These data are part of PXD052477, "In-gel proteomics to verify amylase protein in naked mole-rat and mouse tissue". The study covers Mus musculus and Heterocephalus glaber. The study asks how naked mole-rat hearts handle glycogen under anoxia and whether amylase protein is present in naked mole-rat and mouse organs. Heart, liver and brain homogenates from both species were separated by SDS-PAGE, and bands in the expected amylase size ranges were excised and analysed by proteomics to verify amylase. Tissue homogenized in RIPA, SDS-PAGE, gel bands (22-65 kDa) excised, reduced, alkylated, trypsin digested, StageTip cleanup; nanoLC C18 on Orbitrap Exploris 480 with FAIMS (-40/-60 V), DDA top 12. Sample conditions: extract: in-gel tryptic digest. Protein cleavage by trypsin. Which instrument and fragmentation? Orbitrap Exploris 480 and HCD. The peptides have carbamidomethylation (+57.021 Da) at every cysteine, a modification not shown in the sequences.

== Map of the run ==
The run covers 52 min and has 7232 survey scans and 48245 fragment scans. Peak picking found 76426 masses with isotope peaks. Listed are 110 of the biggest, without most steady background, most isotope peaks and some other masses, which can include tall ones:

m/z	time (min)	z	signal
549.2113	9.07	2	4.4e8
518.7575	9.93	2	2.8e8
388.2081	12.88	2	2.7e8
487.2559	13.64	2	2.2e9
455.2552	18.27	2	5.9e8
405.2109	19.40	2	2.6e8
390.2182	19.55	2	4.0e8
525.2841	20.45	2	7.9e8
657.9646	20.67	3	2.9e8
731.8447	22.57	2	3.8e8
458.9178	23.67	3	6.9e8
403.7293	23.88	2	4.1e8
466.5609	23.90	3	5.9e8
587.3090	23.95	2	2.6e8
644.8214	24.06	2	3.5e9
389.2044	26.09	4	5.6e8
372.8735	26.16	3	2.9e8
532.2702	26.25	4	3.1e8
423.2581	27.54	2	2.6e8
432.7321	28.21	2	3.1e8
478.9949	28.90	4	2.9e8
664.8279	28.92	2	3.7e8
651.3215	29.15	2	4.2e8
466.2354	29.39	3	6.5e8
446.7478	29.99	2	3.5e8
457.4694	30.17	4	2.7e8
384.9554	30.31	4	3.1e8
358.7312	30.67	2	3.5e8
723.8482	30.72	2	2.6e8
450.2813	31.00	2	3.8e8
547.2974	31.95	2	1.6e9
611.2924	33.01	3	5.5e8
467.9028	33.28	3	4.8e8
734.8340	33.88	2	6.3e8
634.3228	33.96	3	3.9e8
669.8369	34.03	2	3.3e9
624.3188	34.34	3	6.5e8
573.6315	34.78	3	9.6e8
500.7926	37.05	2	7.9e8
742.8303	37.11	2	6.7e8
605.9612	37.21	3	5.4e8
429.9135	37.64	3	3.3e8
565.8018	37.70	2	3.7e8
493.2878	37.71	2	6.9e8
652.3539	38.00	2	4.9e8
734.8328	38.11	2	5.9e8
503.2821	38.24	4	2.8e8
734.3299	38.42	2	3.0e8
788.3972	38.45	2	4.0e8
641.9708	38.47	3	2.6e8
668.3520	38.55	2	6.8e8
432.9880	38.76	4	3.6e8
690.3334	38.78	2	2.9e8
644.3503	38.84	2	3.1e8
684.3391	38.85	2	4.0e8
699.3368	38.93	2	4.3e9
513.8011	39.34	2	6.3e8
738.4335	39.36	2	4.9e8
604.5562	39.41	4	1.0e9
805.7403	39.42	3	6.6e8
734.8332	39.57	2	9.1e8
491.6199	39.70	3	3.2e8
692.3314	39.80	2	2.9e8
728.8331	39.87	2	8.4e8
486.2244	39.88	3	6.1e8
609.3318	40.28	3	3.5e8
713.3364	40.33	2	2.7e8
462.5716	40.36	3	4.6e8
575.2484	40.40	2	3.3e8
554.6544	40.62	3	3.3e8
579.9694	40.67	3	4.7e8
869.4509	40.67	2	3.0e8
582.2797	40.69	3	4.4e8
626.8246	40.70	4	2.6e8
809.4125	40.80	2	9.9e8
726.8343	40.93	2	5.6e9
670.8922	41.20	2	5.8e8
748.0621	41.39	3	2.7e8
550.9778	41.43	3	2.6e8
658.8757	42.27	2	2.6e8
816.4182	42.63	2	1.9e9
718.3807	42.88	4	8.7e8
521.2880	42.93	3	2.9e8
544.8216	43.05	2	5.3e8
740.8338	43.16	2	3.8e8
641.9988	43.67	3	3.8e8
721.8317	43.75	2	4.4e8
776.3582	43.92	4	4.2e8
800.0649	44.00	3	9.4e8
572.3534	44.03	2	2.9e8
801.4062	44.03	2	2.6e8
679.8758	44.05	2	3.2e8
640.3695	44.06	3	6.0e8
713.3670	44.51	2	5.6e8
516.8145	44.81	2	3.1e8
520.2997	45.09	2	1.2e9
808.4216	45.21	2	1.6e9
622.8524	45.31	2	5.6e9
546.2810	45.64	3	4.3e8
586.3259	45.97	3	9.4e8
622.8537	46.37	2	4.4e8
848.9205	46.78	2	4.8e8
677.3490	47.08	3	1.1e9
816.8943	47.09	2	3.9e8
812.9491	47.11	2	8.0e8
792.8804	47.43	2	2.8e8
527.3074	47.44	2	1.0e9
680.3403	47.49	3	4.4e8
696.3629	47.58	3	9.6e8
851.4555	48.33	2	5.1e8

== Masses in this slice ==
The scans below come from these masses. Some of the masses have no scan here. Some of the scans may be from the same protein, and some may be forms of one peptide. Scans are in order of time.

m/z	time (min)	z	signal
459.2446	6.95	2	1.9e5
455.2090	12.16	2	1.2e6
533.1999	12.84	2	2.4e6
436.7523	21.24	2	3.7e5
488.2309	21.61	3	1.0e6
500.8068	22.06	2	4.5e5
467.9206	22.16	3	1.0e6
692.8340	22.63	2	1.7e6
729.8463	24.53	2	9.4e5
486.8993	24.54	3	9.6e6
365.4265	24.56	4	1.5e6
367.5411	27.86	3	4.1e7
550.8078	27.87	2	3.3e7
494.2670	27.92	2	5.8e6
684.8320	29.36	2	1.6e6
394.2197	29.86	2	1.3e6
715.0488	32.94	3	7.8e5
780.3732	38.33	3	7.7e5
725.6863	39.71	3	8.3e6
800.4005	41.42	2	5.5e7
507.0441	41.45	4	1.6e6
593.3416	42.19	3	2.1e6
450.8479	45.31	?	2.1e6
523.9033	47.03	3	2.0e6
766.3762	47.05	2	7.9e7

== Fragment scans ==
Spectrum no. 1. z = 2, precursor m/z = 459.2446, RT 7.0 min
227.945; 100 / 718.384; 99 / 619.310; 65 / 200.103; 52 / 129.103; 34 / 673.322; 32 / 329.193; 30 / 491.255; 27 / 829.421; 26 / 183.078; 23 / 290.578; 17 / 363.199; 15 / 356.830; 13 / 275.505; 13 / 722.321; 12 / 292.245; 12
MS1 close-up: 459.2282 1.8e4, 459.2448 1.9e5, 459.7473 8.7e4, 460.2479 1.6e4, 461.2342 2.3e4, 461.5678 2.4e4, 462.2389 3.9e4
Top hit: AQVQQSTR
Conf.: 0.99
From: Coiled-coil domain-containing protein 91 isoform X1 (Ccdc91, A0AAX6R4R0, Heterocephalus glaber)
Assignments:
183.078: b2-17
200.103: b2
363.199: y3
491.255: y4
619.310: y5
718.384: y6
829.421: y7-17

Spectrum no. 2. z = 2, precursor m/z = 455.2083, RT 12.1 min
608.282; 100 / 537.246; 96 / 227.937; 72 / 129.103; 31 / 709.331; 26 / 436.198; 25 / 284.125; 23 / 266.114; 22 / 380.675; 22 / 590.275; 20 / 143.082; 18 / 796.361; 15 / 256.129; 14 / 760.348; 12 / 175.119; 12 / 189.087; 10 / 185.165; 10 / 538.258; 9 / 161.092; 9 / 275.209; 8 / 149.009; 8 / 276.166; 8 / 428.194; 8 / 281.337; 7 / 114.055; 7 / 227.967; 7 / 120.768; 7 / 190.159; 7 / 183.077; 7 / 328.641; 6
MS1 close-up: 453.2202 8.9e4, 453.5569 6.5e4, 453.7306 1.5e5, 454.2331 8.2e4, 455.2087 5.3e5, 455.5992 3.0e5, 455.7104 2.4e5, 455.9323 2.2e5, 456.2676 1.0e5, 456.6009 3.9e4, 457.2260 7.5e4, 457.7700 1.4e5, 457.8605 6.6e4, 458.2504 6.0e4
Top hit: [+42.0106]-ASTATCTR
Conf.: 0.99
From: calcium/calmodulin-dependent protein kinase (LOC101711305, A0AAX6QQB0, Heterocephalus glaber)
Assignments:
114.055: b1
161.092: ST-28 internal
175.119: y1
183.077: b2-18
189.087: ST internal
276.166: y2
284.125: b3-18
436.198: y3
537.246: y4
590.275: y5-18
608.282: y5
709.331: y6
796.361: y7

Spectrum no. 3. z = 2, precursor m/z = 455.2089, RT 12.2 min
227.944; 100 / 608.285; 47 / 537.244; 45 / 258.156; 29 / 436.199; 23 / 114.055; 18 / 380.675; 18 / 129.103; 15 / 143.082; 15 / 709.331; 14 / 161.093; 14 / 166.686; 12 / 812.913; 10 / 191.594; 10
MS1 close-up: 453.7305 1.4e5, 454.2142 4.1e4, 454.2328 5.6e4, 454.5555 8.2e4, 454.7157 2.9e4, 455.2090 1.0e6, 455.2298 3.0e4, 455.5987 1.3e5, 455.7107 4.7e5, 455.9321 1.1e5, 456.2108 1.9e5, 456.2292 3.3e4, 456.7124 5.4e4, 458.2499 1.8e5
The same precursor as scan 2 and at about the same time. The peaks in common include scan 2's b1, y3, y4, y5 and y6.
Top hit: [+42.0106]-ASTATCTR
Conf.: 0.99
From: calcium/calmodulin-dependent protein kinase (LOC101711305, A0AAX6QQB0, Heterocephalus glaber)
Assignments:
114.055: b1
258.156: y2-18
436.199: y3
537.244: y4
608.285: y5
709.331: y6

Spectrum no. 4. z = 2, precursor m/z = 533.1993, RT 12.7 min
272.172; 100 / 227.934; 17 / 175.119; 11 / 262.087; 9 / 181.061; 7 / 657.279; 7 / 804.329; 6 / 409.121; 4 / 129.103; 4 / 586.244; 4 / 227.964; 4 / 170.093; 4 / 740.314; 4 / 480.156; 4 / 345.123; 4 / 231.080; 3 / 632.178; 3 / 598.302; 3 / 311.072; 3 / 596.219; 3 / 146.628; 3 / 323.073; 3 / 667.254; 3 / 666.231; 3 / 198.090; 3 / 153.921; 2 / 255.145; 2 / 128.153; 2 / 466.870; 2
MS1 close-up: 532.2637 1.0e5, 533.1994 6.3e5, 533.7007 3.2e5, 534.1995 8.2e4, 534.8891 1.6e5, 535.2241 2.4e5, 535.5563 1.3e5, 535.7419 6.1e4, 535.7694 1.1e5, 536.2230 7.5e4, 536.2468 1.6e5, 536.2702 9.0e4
Top hit: not identified

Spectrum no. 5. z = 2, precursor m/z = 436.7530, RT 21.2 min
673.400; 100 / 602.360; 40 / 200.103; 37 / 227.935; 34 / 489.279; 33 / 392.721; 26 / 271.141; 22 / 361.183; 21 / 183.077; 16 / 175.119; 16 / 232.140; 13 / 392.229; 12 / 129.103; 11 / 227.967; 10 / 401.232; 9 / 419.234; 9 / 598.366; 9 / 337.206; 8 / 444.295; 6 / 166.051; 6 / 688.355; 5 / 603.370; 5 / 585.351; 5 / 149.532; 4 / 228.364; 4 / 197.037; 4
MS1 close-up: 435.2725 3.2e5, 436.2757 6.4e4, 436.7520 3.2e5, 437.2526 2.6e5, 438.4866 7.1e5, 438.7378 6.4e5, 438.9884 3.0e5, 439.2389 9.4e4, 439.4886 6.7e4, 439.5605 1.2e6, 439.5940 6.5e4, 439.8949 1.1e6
Top hit: AQALKEGR
Conf.: 0.99
From: C-terminal-binding protein 1 (Ctbp1, O88712, Mus musculus) (or a close relative)
Assignments:
175.119: y1
183.077: b2-17
200.103: b2
232.140: y2
271.141: b3
337.206: y6^2+
361.183: y3
392.229: y7-18^2+
392.721: y7-17^2+
401.232: y7^2+
489.279: y4
602.360: y5
673.400: y6

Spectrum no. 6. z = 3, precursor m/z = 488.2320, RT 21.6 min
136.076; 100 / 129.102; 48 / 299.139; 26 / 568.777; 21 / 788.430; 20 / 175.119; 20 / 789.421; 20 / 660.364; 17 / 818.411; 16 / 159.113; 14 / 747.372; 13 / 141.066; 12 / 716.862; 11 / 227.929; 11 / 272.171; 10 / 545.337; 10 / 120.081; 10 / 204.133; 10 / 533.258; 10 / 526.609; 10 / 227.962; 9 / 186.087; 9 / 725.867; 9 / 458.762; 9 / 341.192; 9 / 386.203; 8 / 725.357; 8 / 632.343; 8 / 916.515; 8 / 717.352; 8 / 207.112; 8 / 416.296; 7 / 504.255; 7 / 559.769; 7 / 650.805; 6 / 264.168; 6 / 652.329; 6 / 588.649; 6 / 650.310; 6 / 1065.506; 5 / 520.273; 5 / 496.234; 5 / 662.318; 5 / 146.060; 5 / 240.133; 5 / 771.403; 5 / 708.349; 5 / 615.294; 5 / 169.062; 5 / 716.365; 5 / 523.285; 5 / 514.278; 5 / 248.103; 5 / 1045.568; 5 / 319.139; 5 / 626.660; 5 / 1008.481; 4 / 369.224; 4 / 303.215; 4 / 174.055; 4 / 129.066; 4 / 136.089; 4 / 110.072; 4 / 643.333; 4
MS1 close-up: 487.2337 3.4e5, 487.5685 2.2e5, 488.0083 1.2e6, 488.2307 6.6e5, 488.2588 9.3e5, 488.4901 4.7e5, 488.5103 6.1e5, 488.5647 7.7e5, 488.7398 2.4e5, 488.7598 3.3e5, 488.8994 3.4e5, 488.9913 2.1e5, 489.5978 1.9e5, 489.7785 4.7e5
Top hit: YYAGW[+3.9949]ADKYHGK
Conf.: 0.90
From: Aldehyde dehydrogenase, mitochondrial (Aldh2, P47738, Mus musculus)
Assignments:
110.072: imm. H
129.102: y1-18
136.076: imm. Y
204.133: y2
299.139: a2
319.139: AGW[+3.9949] internal
341.192: y3
496.234: y8-17^2+
504.255: y4
533.258: y9^2+
559.769: y10-18^2+
568.777: y10^2+
632.343: y5
650.310: y11^2+
747.372: y6
818.411: y7
1008.481: y8
1065.506: y9

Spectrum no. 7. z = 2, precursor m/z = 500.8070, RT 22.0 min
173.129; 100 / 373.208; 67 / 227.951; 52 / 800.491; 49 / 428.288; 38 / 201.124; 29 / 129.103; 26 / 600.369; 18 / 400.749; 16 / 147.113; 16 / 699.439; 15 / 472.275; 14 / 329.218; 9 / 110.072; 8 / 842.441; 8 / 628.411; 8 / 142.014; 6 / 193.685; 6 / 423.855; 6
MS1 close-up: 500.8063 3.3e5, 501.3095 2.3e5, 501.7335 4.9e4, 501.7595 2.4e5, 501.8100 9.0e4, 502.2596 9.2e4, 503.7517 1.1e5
Top hit: TVTVKVPQ[+0.9840]K
Conf.: 0.98
From: Aldehyde dehydrogenase, mitochondrial (Aldh2, P47738, Mus musculus)
Assignments:
129.103: y1-18
147.113: y1
173.129: a2
201.124: b2
329.218: TVK internal
373.208: y3
400.749: y7^2+
428.288: VTVK internal
472.275: y4
600.369: y5
628.411: b6
699.439: y6
800.491: y7

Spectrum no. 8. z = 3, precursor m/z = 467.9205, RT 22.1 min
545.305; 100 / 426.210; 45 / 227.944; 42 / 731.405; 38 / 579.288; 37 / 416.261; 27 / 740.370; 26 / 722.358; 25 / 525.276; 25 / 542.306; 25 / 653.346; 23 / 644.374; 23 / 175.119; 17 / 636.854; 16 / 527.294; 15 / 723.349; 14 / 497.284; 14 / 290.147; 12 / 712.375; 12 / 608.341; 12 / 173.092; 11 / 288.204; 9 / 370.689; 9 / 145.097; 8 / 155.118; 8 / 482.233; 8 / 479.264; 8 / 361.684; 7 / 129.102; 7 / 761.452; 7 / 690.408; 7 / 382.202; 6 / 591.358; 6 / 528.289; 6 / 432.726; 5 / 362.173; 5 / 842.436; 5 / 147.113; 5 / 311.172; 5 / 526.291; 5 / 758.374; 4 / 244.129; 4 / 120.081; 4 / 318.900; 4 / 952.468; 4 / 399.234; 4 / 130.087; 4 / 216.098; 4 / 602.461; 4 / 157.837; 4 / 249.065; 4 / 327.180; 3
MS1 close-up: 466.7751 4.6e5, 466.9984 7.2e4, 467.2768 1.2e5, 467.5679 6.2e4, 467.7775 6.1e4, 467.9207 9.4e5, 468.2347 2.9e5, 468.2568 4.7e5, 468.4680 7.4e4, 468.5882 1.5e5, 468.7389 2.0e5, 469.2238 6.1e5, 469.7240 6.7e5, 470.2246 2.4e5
Top hit: EGTRVQSVEQIR
Conf.: 0.99
From: C-terminal-binding protein 1 (Ctbp1, O88712, Mus musculus) (or a close relative)
Assignments:
175.119: y1
216.098: QS internal
288.204: y2
370.689: b7-18^2+
399.234: y3-17
416.261: y3
426.210: b4-18
525.276: b5-18
527.294: y4-18
545.305: y4
608.341: y10^2+
636.854: y11^2+
644.374: y5
731.405: y6
740.370: b7-18
758.374: b7
842.436: y7-17

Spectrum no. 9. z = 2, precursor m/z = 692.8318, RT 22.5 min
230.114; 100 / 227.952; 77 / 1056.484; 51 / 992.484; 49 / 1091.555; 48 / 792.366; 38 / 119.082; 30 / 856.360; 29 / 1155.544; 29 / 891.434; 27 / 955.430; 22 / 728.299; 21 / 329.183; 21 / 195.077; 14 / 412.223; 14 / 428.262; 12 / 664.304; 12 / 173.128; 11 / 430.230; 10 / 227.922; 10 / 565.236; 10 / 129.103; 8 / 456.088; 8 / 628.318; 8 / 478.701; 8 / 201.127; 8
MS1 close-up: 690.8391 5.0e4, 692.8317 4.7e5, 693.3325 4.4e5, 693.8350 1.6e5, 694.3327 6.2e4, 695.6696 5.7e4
Top hit: TQVTVQYM[+15.9949]QDR
Conf.: 0.99
From: S-adenosylmethionine synthase isoform type-2 (Mat2a, Q3THS6, Mus musculus)
Assignments:
230.114: b2
329.183: b3
412.223: b4-18
430.230: b4
565.236: y4
664.304: y5-64
728.299: y5
792.366: y6-64
856.360: y6
891.434: y7-64
955.430: y7
992.484: y8-64
1056.484: y8
1091.555: y9-64
1155.544: y9

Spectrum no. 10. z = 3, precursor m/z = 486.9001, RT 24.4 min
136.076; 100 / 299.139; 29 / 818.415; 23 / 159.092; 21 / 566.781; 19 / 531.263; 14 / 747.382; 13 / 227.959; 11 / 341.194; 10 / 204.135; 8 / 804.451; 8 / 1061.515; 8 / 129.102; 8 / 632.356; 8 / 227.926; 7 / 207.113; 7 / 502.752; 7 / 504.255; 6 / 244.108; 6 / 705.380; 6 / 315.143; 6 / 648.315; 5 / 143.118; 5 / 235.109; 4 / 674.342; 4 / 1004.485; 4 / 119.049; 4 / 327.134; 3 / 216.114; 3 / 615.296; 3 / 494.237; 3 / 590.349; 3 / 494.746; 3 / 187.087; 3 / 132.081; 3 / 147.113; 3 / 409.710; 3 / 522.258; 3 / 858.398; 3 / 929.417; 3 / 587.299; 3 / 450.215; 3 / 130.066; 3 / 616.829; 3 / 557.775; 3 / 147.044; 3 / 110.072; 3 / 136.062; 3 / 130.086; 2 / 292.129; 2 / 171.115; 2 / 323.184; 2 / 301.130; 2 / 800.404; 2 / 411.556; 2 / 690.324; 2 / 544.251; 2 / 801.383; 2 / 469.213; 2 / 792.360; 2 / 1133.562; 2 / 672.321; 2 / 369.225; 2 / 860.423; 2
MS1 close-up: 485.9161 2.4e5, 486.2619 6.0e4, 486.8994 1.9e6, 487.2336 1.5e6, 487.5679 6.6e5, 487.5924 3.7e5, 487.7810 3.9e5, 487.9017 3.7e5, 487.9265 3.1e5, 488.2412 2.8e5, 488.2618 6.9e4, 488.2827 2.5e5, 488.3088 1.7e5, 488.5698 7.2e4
Against scan 6, this peptide measures about 4.00 Da lighter. The peaks in common include scan 6's y2, y3, y4, y5, y6 and y7. Moved by the same mass, divided by the ion's charge: that scan's y8 to 1004.485, y9 to 1061.515, y9^2+ to 531.263, y10^2+ to 566.781, y11^2+ to 648.315.
Top hit: YYAGWADKYHGK
Conf.: 0.99
From: Aldehyde dehydrogenase, mitochondrial (Aldh2, P47738, Mus musculus)
Assignments:
110.072: imm. H
129.102: y1-18
130.086: y1-17
136.076: imm. Y
147.113: y1
159.092: imm. W
204.135: y2
207.113: YA-28 internal
216.114: GW-28 internal
235.109: YA internal
244.108: GW internal
292.129: YAG internal
299.139: a2
301.130: YH internal
315.143: AGW internal
323.184: y3-18
327.134: b2
341.194: y3
409.710: y7^2+
469.213: b8-18^2+
494.237: y8-17^2+
502.752: y8^2+
504.255: y4
522.258: y9-18^2+
531.263: y9^2+
544.251: DKYH internal
557.775: y10-18^2+
566.781: y10^2+
632.356: y5
648.315: y11^2+
747.382: y6
800.404: y7-18
801.383: y7-17
818.415: y7
1004.485: y8
1061.515: y9

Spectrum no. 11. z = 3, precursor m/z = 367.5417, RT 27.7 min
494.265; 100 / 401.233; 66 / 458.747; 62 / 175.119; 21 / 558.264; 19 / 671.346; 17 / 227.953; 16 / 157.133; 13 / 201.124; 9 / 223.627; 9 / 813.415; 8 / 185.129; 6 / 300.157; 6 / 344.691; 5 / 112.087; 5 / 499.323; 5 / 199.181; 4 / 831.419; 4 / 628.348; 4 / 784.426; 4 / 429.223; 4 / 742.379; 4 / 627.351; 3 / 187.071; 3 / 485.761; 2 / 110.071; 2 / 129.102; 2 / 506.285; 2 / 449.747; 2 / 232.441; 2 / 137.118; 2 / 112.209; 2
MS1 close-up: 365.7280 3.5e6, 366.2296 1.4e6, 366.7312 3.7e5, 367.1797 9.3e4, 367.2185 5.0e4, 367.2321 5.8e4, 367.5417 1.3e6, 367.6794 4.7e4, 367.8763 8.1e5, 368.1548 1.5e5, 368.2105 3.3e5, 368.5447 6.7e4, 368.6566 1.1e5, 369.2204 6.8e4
Top hit: LADLIERDR
Conf.: 0.99
From: Aldehyde dehydrogenase, mitochondrial (Aldh2, P47738, Mus musculus)
Assignments:
112.087: imm. R-17
157.133: a2
175.119: y1
185.129: b2
187.071: AD internal
223.627: y3^2+
300.157: b3
344.691: y5^2+
401.233: y6^2+
429.223: y3-17
458.747: y7^2+
494.265: y8^2+
558.264: y4-17
671.346: y5-17
784.426: y6-17

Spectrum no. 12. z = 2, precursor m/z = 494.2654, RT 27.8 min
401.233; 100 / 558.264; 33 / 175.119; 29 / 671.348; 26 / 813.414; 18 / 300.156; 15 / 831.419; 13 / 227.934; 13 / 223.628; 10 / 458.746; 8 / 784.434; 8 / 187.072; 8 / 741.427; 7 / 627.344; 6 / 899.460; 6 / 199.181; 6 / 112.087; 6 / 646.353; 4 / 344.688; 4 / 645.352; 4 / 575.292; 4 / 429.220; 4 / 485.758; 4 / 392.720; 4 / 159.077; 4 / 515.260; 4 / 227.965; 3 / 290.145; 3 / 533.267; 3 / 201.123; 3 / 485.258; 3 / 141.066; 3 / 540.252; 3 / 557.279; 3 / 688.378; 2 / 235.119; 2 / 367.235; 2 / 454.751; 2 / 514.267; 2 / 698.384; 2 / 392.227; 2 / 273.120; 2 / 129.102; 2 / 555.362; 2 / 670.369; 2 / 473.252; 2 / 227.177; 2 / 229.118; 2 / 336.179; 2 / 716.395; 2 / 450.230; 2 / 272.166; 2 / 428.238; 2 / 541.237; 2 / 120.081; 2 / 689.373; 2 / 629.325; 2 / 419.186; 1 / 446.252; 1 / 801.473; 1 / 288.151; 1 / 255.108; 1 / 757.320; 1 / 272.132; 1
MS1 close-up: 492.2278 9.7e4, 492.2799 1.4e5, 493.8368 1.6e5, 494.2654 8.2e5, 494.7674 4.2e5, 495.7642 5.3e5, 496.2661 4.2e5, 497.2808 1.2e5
Relative to scan 11, the neutral mass is about 113.09 Da lighter. Recurring here: scan 11's y1, y5^2+, y6^2+ and y7^2+. Shifted by that mass: that scan's b3 to 187.072 (b2 here).
Top hit: ADLIERDR
Conf.: 0.99
From: Aldehyde dehydrogenase, mitochondrial (Aldh2, P47738, Mus musculus)
Assignments:
112.087: imm. R-17
159.077: a2
175.119: y1
187.072: b2
199.181: LI-28 internal
201.123: DL-28 internal
227.177: LI internal
229.118: DL internal
272.132: y2-18
272.166: a3
273.120: y2-17
288.151: y4^2+
290.145: y2
300.156: b3
336.179: y5-17^2+
344.688: y5^2+
392.227: y6-18^2+
392.720: y6-17^2+
401.233: y6^2+
428.238: y3-18
429.220: y3-17
446.252: y3
450.230: y7-17^2+
458.746: y7^2+
485.258: parent-18^2+
485.758: parent-17^2+
514.267: IERD internal
557.279: y4-18
558.264: y4-17
575.292: y4
670.369: y5-18
671.348: y5-17
688.378: y5
698.384: b6
784.434: y6-17
813.414: b7
899.460: y7-17

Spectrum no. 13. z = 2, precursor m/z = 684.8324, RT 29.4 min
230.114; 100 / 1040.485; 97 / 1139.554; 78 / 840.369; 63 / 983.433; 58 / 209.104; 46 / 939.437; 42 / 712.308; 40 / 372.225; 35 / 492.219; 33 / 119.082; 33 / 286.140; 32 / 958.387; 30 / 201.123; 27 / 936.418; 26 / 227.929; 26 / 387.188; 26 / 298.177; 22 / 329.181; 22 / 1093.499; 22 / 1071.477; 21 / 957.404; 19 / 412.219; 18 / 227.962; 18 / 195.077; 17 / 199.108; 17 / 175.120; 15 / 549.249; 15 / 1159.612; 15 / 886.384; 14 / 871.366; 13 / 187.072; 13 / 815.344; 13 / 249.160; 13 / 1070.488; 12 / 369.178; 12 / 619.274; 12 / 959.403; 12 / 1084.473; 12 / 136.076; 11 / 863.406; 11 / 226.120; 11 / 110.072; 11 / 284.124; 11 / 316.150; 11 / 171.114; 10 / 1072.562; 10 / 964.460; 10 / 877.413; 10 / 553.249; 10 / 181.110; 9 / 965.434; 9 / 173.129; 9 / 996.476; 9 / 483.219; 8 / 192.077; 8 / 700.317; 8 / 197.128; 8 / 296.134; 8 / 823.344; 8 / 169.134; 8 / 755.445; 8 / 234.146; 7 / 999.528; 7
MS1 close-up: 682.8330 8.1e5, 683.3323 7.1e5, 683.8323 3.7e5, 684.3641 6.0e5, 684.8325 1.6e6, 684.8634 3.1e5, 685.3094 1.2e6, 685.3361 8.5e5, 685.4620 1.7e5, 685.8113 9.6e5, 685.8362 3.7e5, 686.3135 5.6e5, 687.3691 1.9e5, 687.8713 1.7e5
Compared with scan 9, this peptide measures about 16.00 Da lighter. Recurring here: scan 9's b2 and b3. Shifted by that mass: scan 9's y4 to 549.249, y5 to 712.308, y6 to 840.369, y7 to 939.437, y8 to 1040.485.
Top hit: TQVTVQYMQDR
Conf.: 0.99
From: S-adenosylmethionine synthase isoform type-2 (Mat2a, Q3THS6, Mus musculus)
Assignments:
136.076: imm. Y
175.120: y1
230.114: b2
329.181: b3
412.219: b4-18
549.249: y4
712.308: y5
823.344: y6-17
840.369: y6
939.437: y7
1040.485: y8
1139.554: y9

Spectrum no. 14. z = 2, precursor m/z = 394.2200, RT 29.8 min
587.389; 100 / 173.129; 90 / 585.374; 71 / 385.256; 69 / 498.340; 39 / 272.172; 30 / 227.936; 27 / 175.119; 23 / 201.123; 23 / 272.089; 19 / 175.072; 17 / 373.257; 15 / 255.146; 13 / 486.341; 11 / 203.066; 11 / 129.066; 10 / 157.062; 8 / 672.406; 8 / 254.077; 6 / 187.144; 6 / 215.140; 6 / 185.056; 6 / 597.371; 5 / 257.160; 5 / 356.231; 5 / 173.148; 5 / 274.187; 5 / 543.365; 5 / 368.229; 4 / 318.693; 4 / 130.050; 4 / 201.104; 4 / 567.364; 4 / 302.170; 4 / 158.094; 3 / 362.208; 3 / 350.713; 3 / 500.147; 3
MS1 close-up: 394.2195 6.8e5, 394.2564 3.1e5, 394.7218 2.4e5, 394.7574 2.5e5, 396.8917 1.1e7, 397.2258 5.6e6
Top hit: DSTVLPR
Conf.: 0.85
From: Molecular chaperone MKKS (GW7_20000, G5BIJ0, Heterocephalus glaber)
Assignments:
158.094: y1-17
175.072: a2
175.119: y1
185.056: b2-18
203.066: b2
255.146: y2-17
272.172: y2
368.229: y3-17
385.256: y3
567.364: y5-18
585.374: y5
672.406: y6

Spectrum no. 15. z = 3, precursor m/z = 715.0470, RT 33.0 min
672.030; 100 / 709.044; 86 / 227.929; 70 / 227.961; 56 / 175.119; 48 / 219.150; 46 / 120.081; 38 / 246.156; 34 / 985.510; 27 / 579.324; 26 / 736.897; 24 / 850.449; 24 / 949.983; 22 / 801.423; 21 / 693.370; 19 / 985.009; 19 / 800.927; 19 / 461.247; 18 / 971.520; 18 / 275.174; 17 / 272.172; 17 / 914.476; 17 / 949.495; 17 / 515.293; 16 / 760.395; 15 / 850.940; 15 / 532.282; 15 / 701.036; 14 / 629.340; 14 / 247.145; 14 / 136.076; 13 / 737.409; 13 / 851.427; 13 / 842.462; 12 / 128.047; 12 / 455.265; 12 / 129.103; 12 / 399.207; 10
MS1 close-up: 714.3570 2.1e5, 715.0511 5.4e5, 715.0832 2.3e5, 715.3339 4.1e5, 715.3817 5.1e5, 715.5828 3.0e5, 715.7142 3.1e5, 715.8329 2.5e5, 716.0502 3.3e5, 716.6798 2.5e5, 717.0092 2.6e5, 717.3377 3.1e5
Top hit: EGTRVQSVEQIREVASGAAR
Conf.: 0.99
From: C-terminal-binding protein 1 (Ctbp1, O88712, Mus musculus) (or a close relative)
Assignments:
175.119: y1
246.156: y2
461.247: y5
515.293: y10^2+
532.282: y6
579.324: y11^2+
672.030: y19^3+
709.044: parent-18^3+
736.897: y14^2+
760.395: y8
800.927: y15^2+
801.423: y15^2+ isotope
850.449: y16^2+
949.495: b18^2+
985.009: b19^2+
985.510: b19^2+ isotope

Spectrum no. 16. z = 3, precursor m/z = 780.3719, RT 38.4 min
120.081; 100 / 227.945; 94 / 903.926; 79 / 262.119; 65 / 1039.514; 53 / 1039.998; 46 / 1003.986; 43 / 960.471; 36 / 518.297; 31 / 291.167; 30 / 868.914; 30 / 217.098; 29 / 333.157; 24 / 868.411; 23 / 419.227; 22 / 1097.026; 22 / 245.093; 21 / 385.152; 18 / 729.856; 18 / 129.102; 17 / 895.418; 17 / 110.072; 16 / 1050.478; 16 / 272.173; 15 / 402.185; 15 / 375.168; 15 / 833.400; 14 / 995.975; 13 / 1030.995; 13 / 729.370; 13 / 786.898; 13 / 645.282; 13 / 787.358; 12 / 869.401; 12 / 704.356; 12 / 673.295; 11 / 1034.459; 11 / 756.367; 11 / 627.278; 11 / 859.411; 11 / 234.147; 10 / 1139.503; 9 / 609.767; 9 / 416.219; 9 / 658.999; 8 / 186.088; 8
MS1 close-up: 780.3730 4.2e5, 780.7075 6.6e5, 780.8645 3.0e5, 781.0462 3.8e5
Top hit: unassigned

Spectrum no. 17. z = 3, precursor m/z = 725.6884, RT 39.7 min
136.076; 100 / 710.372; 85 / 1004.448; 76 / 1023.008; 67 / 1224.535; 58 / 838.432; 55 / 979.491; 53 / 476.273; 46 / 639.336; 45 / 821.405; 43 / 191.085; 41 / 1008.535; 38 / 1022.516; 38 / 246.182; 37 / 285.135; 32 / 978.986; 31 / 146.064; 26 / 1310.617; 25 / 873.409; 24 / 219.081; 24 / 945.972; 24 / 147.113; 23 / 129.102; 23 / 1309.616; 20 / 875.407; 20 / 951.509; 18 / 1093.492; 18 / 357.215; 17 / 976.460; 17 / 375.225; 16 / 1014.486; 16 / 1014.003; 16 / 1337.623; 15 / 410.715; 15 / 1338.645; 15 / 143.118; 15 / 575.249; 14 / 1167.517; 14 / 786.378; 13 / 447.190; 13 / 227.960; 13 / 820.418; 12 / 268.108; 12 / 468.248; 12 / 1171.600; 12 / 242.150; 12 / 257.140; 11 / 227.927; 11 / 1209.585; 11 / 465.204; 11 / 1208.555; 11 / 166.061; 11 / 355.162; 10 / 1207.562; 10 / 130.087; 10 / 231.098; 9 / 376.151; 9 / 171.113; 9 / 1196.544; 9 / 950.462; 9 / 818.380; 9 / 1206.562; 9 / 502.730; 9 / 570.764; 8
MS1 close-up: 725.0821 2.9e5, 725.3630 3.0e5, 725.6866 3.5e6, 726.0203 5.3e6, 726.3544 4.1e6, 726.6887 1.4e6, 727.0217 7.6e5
Top hit: MSGSGRELGEYGLQAYTEVK
Conf.: 0.99
From: Aldehyde dehydrogenase, mitochondrial (Aldh2, P47738, Mus musculus)
Assignments:
129.102: y1-18
130.087: y1-17
136.076: imm. Y
143.118: LG-28 internal
147.113: y1
171.113: LG internal
191.085: a2
219.081: b2
231.098: TE internal
242.150: LQ internal
246.182: y2
357.215: y3-18
375.225: y3
410.715: y7-18^2+
476.273: y4
502.730: b10^2+
575.249: b11-18^2+
639.336: y5
710.372: y6
818.380: b8
820.418: y7-18
821.405: y7-17
838.432: y7
875.407: b9
951.509: y8
976.460: a10
978.986: y18^2+
979.491: y18^2+ isotope
1004.448: b10
1008.535: y9
1014.003: y19-17^2+
1022.516: y19^2+
1167.517: b11
1171.600: y10
1196.544: a12
1224.535: b12
1309.616: a13
1310.617: a13 isotope
1337.623: b13

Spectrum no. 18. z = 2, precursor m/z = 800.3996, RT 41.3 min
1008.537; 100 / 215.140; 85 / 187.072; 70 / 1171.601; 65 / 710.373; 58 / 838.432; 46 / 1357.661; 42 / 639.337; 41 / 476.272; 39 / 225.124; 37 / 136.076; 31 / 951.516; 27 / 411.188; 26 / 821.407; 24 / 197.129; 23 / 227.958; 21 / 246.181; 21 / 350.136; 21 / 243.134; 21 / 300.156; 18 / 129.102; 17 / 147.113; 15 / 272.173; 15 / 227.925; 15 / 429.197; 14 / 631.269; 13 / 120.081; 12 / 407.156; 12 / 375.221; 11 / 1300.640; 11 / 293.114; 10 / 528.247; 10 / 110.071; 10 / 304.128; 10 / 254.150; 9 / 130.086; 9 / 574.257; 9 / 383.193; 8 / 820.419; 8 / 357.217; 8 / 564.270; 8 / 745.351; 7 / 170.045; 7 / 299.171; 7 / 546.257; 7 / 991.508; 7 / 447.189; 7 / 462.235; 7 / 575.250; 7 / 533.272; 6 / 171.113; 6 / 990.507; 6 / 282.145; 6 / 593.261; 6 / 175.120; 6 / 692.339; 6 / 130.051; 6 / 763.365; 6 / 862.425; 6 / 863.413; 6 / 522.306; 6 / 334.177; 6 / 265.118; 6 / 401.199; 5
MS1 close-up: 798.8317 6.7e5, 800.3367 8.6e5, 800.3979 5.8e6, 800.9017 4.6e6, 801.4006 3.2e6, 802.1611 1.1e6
Relative to scan 17, this peptide measures about 575.26 Da lighter. The peaks in common include that scan's y3, y4, y5, y6, y7, y8, y9 and y10. Moved by the same mass: scan 17's b9 to 300.156 (b3 here), b10 to 429.197 (b4 here).
Top hit: ELGEYGLQAYTEVK
Conf.: 0.99
From: Aldehyde dehydrogenase, mitochondrial (Aldh2, P47738, Mus musculus)
Assignments:
129.102: y1-18
130.086: y1-17
136.076: imm. Y
147.113: y1
171.113: LG internal
187.072: GE internal
215.140: a2
225.124: b2-18
243.134: b2
246.181: y2
265.118: YT internal
282.145: b3-18
293.114: EY internal
299.171: GLQ internal
300.156: b3
334.177: YGL internal
350.136: GEY internal
357.217: y3-18
375.221: y3
407.156: GEYG internal
411.188: b4-18
429.197: b4
462.235: YGLQ internal
476.272: y4
574.257: b5-18
631.269: b6-18
639.337: y5
710.373: y6
820.419: y7-18
821.407: y7-17
838.432: y7
951.516: y8
991.508: y9-17
1008.537: y9
1171.601: y10
1300.640: y11
1357.661: y12

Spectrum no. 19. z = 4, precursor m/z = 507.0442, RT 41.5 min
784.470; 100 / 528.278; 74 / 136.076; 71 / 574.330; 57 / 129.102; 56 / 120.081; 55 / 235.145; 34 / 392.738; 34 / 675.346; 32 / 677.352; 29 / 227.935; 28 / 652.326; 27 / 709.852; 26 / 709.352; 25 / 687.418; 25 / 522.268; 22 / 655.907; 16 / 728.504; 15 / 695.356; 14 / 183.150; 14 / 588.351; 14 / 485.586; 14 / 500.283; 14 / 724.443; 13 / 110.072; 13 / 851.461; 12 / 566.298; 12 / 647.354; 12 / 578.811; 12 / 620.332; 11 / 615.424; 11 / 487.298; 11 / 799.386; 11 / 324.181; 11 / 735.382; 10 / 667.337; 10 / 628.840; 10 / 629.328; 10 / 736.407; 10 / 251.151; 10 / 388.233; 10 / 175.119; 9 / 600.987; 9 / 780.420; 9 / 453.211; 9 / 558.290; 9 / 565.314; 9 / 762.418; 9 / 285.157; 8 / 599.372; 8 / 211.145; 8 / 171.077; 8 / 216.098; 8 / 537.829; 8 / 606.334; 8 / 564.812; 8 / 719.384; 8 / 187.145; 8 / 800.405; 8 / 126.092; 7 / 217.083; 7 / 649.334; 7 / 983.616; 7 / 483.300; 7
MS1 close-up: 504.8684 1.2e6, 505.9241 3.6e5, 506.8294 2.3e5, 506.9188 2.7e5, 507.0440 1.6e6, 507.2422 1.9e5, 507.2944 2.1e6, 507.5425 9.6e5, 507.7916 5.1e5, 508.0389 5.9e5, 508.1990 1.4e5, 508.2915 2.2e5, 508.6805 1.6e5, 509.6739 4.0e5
Top hit: VYSEVHLTLAKPLSVVNR
Conf.: 0.99
From: Synaptopodin isoform X1 (Synpo, A0AAX6R2Z1, Heterocephalus glaber)
Assignments:
110.072: imm. H
136.076: imm. Y
175.119: y1
235.145: a2
388.233: y3
392.738: y7^2+
453.211: SEVH internal
483.300: y13^3+
487.298: y4
574.330: y5
588.351: y16^3+
599.372: y11^2+
655.907: y12^2+
687.418: y6
724.443: y13^2+
784.470: y7
983.616: y9

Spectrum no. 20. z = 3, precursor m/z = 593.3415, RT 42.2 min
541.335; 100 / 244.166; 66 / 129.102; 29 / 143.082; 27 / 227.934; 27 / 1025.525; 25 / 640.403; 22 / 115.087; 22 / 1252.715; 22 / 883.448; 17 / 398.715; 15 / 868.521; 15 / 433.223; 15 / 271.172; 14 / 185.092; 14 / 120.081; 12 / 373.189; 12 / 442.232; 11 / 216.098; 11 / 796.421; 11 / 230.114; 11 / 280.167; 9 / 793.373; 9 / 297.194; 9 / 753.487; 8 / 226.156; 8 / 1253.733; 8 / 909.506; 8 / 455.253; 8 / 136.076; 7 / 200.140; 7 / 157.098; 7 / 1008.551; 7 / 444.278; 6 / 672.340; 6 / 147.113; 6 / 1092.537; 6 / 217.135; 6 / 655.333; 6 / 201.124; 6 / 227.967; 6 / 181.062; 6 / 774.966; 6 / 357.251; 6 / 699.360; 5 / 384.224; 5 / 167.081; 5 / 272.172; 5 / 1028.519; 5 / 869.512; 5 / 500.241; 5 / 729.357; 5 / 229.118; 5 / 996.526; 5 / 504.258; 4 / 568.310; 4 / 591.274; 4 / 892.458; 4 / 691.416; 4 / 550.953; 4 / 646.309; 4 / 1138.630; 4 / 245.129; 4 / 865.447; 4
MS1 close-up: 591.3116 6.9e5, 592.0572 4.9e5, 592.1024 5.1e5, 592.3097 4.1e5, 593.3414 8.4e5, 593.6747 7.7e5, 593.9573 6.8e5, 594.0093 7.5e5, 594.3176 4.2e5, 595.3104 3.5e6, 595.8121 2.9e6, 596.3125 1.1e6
Top hit: AASPAKPSSLDLVPSLPK
Conf.: 0.99
From: Synaptopodin isoform X1 (Synpo, A0AAX6R2Z1, Heterocephalus glaber)
Assignments:
115.087: a2
129.102: y1-18
143.082: b2
147.113: y1
157.098: SP-28 internal
167.081: SP-18 internal
185.092: SP internal
200.140: AK internal
201.124: SL internal
226.156: y2-18
229.118: LD internal
230.114: b3
244.166: y2
271.172: y5^2+
297.194: PAK internal
357.251: y3
384.224: SPAK internal
444.278: y4
504.258: b11-18^2+
541.335: y5
568.310: PAKPSS internal
640.403: y6
753.487: y7
774.966: y15^2+
868.521: y8
1025.525: b11
1138.630: b12
1252.715: y12

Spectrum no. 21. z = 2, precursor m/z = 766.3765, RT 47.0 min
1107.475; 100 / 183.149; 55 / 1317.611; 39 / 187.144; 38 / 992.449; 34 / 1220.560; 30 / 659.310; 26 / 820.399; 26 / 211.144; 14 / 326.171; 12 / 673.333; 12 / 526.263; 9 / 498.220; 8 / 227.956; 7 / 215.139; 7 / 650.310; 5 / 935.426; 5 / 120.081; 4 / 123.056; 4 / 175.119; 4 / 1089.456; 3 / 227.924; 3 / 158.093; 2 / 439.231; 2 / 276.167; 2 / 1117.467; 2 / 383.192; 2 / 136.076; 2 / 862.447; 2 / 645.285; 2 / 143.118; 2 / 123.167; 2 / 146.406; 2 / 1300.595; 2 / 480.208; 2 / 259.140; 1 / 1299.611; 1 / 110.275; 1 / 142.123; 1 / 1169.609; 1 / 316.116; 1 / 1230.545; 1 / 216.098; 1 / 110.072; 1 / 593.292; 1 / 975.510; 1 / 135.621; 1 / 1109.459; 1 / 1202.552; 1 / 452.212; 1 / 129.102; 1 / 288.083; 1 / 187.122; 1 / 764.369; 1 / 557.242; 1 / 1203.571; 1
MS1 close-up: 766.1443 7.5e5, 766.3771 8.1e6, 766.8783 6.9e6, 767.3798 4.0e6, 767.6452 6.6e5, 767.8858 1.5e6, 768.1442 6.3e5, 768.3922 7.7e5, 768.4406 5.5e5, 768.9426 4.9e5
Top hit: TIPIDGDFFSYTR
Conf.: 0.99
From: Aldehyde dehydrogenase, mitochondrial (Aldh2, P47738, Mus musculus)
Assignments:
120.081: imm. F
136.076: imm. Y
158.093: y1-17
175.119: y1
183.149: IP-28 internal
187.144: a2
211.144: IP internal
215.139: b2
259.140: y2-17
276.167: y2
288.083: DGD internal
326.171: PID internal
383.192: PIDG internal
439.231: y3
498.220: PIDGD internal
526.263: y4
645.285: PIDGDF internal
650.310: y11-18^2+
659.310: y11^2+
673.333: y5
820.399: y6
935.426: y7
992.449: y8
1089.456: y9-18
1107.475: y9
1202.552: y10-18
1220.560: y10
1299.611: y11-18
1300.595: y11-17
1317.611: y11

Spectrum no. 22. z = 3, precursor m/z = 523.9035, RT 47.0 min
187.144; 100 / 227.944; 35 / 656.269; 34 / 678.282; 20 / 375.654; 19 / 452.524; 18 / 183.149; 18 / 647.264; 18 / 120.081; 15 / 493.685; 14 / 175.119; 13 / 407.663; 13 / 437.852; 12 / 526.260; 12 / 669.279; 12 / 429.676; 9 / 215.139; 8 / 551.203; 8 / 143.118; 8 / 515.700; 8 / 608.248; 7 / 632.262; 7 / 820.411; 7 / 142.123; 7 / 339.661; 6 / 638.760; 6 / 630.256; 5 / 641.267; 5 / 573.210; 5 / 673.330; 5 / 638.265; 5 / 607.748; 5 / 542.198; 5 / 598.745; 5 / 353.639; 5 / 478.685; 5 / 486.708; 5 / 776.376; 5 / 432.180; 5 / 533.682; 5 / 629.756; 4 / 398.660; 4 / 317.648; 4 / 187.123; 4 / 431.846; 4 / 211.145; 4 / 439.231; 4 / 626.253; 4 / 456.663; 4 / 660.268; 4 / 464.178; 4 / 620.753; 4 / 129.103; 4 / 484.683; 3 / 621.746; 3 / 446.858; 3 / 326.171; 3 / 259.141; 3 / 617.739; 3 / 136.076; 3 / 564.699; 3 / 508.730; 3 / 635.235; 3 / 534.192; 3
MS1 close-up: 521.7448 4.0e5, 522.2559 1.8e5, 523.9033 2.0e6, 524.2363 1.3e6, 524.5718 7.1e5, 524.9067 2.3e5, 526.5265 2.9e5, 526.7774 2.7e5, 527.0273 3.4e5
Against scan 21, the neutral mass is about 37.95 Da heavier. The peaks in common include scan 21's b2, y1, y3, y4 and y5. Shifted by that mass, divided by the ion's charge: that scan's y11^2+ to 678.282.
Top hit: TIPIDGDFFSYTR plus a calcium ion in place of two protons (+37.947 Da), site not determined
Conf.: 0.90
From: Aldehyde dehydrogenase, mitochondrial (Aldh2, P47738, Mus musculus)
Assignments:
120.081: imm. F
136.076: imm. Y
175.119: y1
187.144: a2
215.139: b2
259.141: y2-17
326.171: PID internal
439.231: y3
452.524: y11^3+
515.700: y8^2+
526.260: y4
564.699: y9-17^2+
573.210: y9^2+
620.753: y10-18^2+
629.756: y10^2+
630.256: y10^2+ isotope
669.279: y11-18^2+
673.330: y5
678.282: y11^2+

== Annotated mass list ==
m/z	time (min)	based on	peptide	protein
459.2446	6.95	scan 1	AQVQQSTR	Ccdc91
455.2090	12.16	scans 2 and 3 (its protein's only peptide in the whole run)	[+42.0106]-ASTATCTR	calcium/calmodulin-dependent protein kinase (A0AAX6QQB0) (rests on one peptide)
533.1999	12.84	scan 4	unknown	-
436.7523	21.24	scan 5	AQALKEGR	Ctbp1 (or a close relative)
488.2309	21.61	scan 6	YYAGW[+3.9949]ADKYHGK	Aldh2
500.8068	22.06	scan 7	TVTVKVPQ[+0.9840]K	Aldh2
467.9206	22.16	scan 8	EGTRVQSVEQIR	Ctbp1 (or a close relative)
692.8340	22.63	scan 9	TQVTVQYM[+15.9949]QDR	Mat2a
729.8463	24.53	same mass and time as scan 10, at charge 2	YYAGWADKYHGK	Aldh2
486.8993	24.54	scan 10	YYAGWADKYHGK	Aldh2
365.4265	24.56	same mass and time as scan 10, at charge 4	YYAGWADKYHGK	Aldh2
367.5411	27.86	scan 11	LADLIERDR	Aldh2
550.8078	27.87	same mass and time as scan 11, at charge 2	LADLIERDR	Aldh2
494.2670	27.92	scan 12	ADLIERDR	Aldh2
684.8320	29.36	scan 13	TQVTVQYMQDR	Mat2a
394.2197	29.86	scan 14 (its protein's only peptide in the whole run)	DSTVLPR	Molecular chaperone MKKS (G5BIJ0) (rests on one peptide)
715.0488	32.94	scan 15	EGTRVQSVEQIREVASGAAR	Ctbp1 (or a close relative)
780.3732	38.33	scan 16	unknown	-
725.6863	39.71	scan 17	MSGSGRELGEYGLQAYTEVK	Aldh2
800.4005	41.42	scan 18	ELGEYGLQAYTEVK	Aldh2
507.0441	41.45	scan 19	VYSEVHLTLAKPLSVVNR	Synpo
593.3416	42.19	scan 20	AASPAKPSSLDLVPSLPK	Synpo
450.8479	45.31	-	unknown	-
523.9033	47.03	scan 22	TIPIDGDFFSYTR with a calcium ion in place of two protons (+37.947 Da); the site is not settled	Aldh2
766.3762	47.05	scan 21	TIPIDGDFFSYTR	Aldh2

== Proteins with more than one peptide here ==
- Scans 5, 8 and 15: 3 peptides of C-terminal-binding protein 1 (Ctbp1, O88712, Mus musculus). These scans cover residues 152-171 and 276-283 of its 441 residues. Each could also come from a close relative.
- Scans 6, 7, 10, 11, 12, 17, 18, 21 and 22: 7 peptides of Aldehyde dehydrogenase, mitochondrial (Aldh2, P47738, Mus musculus). These scans cover residues 110-118, 150-174 and 489-517 of its 519 residues.
- Scans 19 and 20: 2 peptides of Synaptopodin isoform X1 (Synpo, A0AAX6R2Z1, Heterocephalus glaber). These scans cover residues 457-474 and 840-857 of its 1156 residues.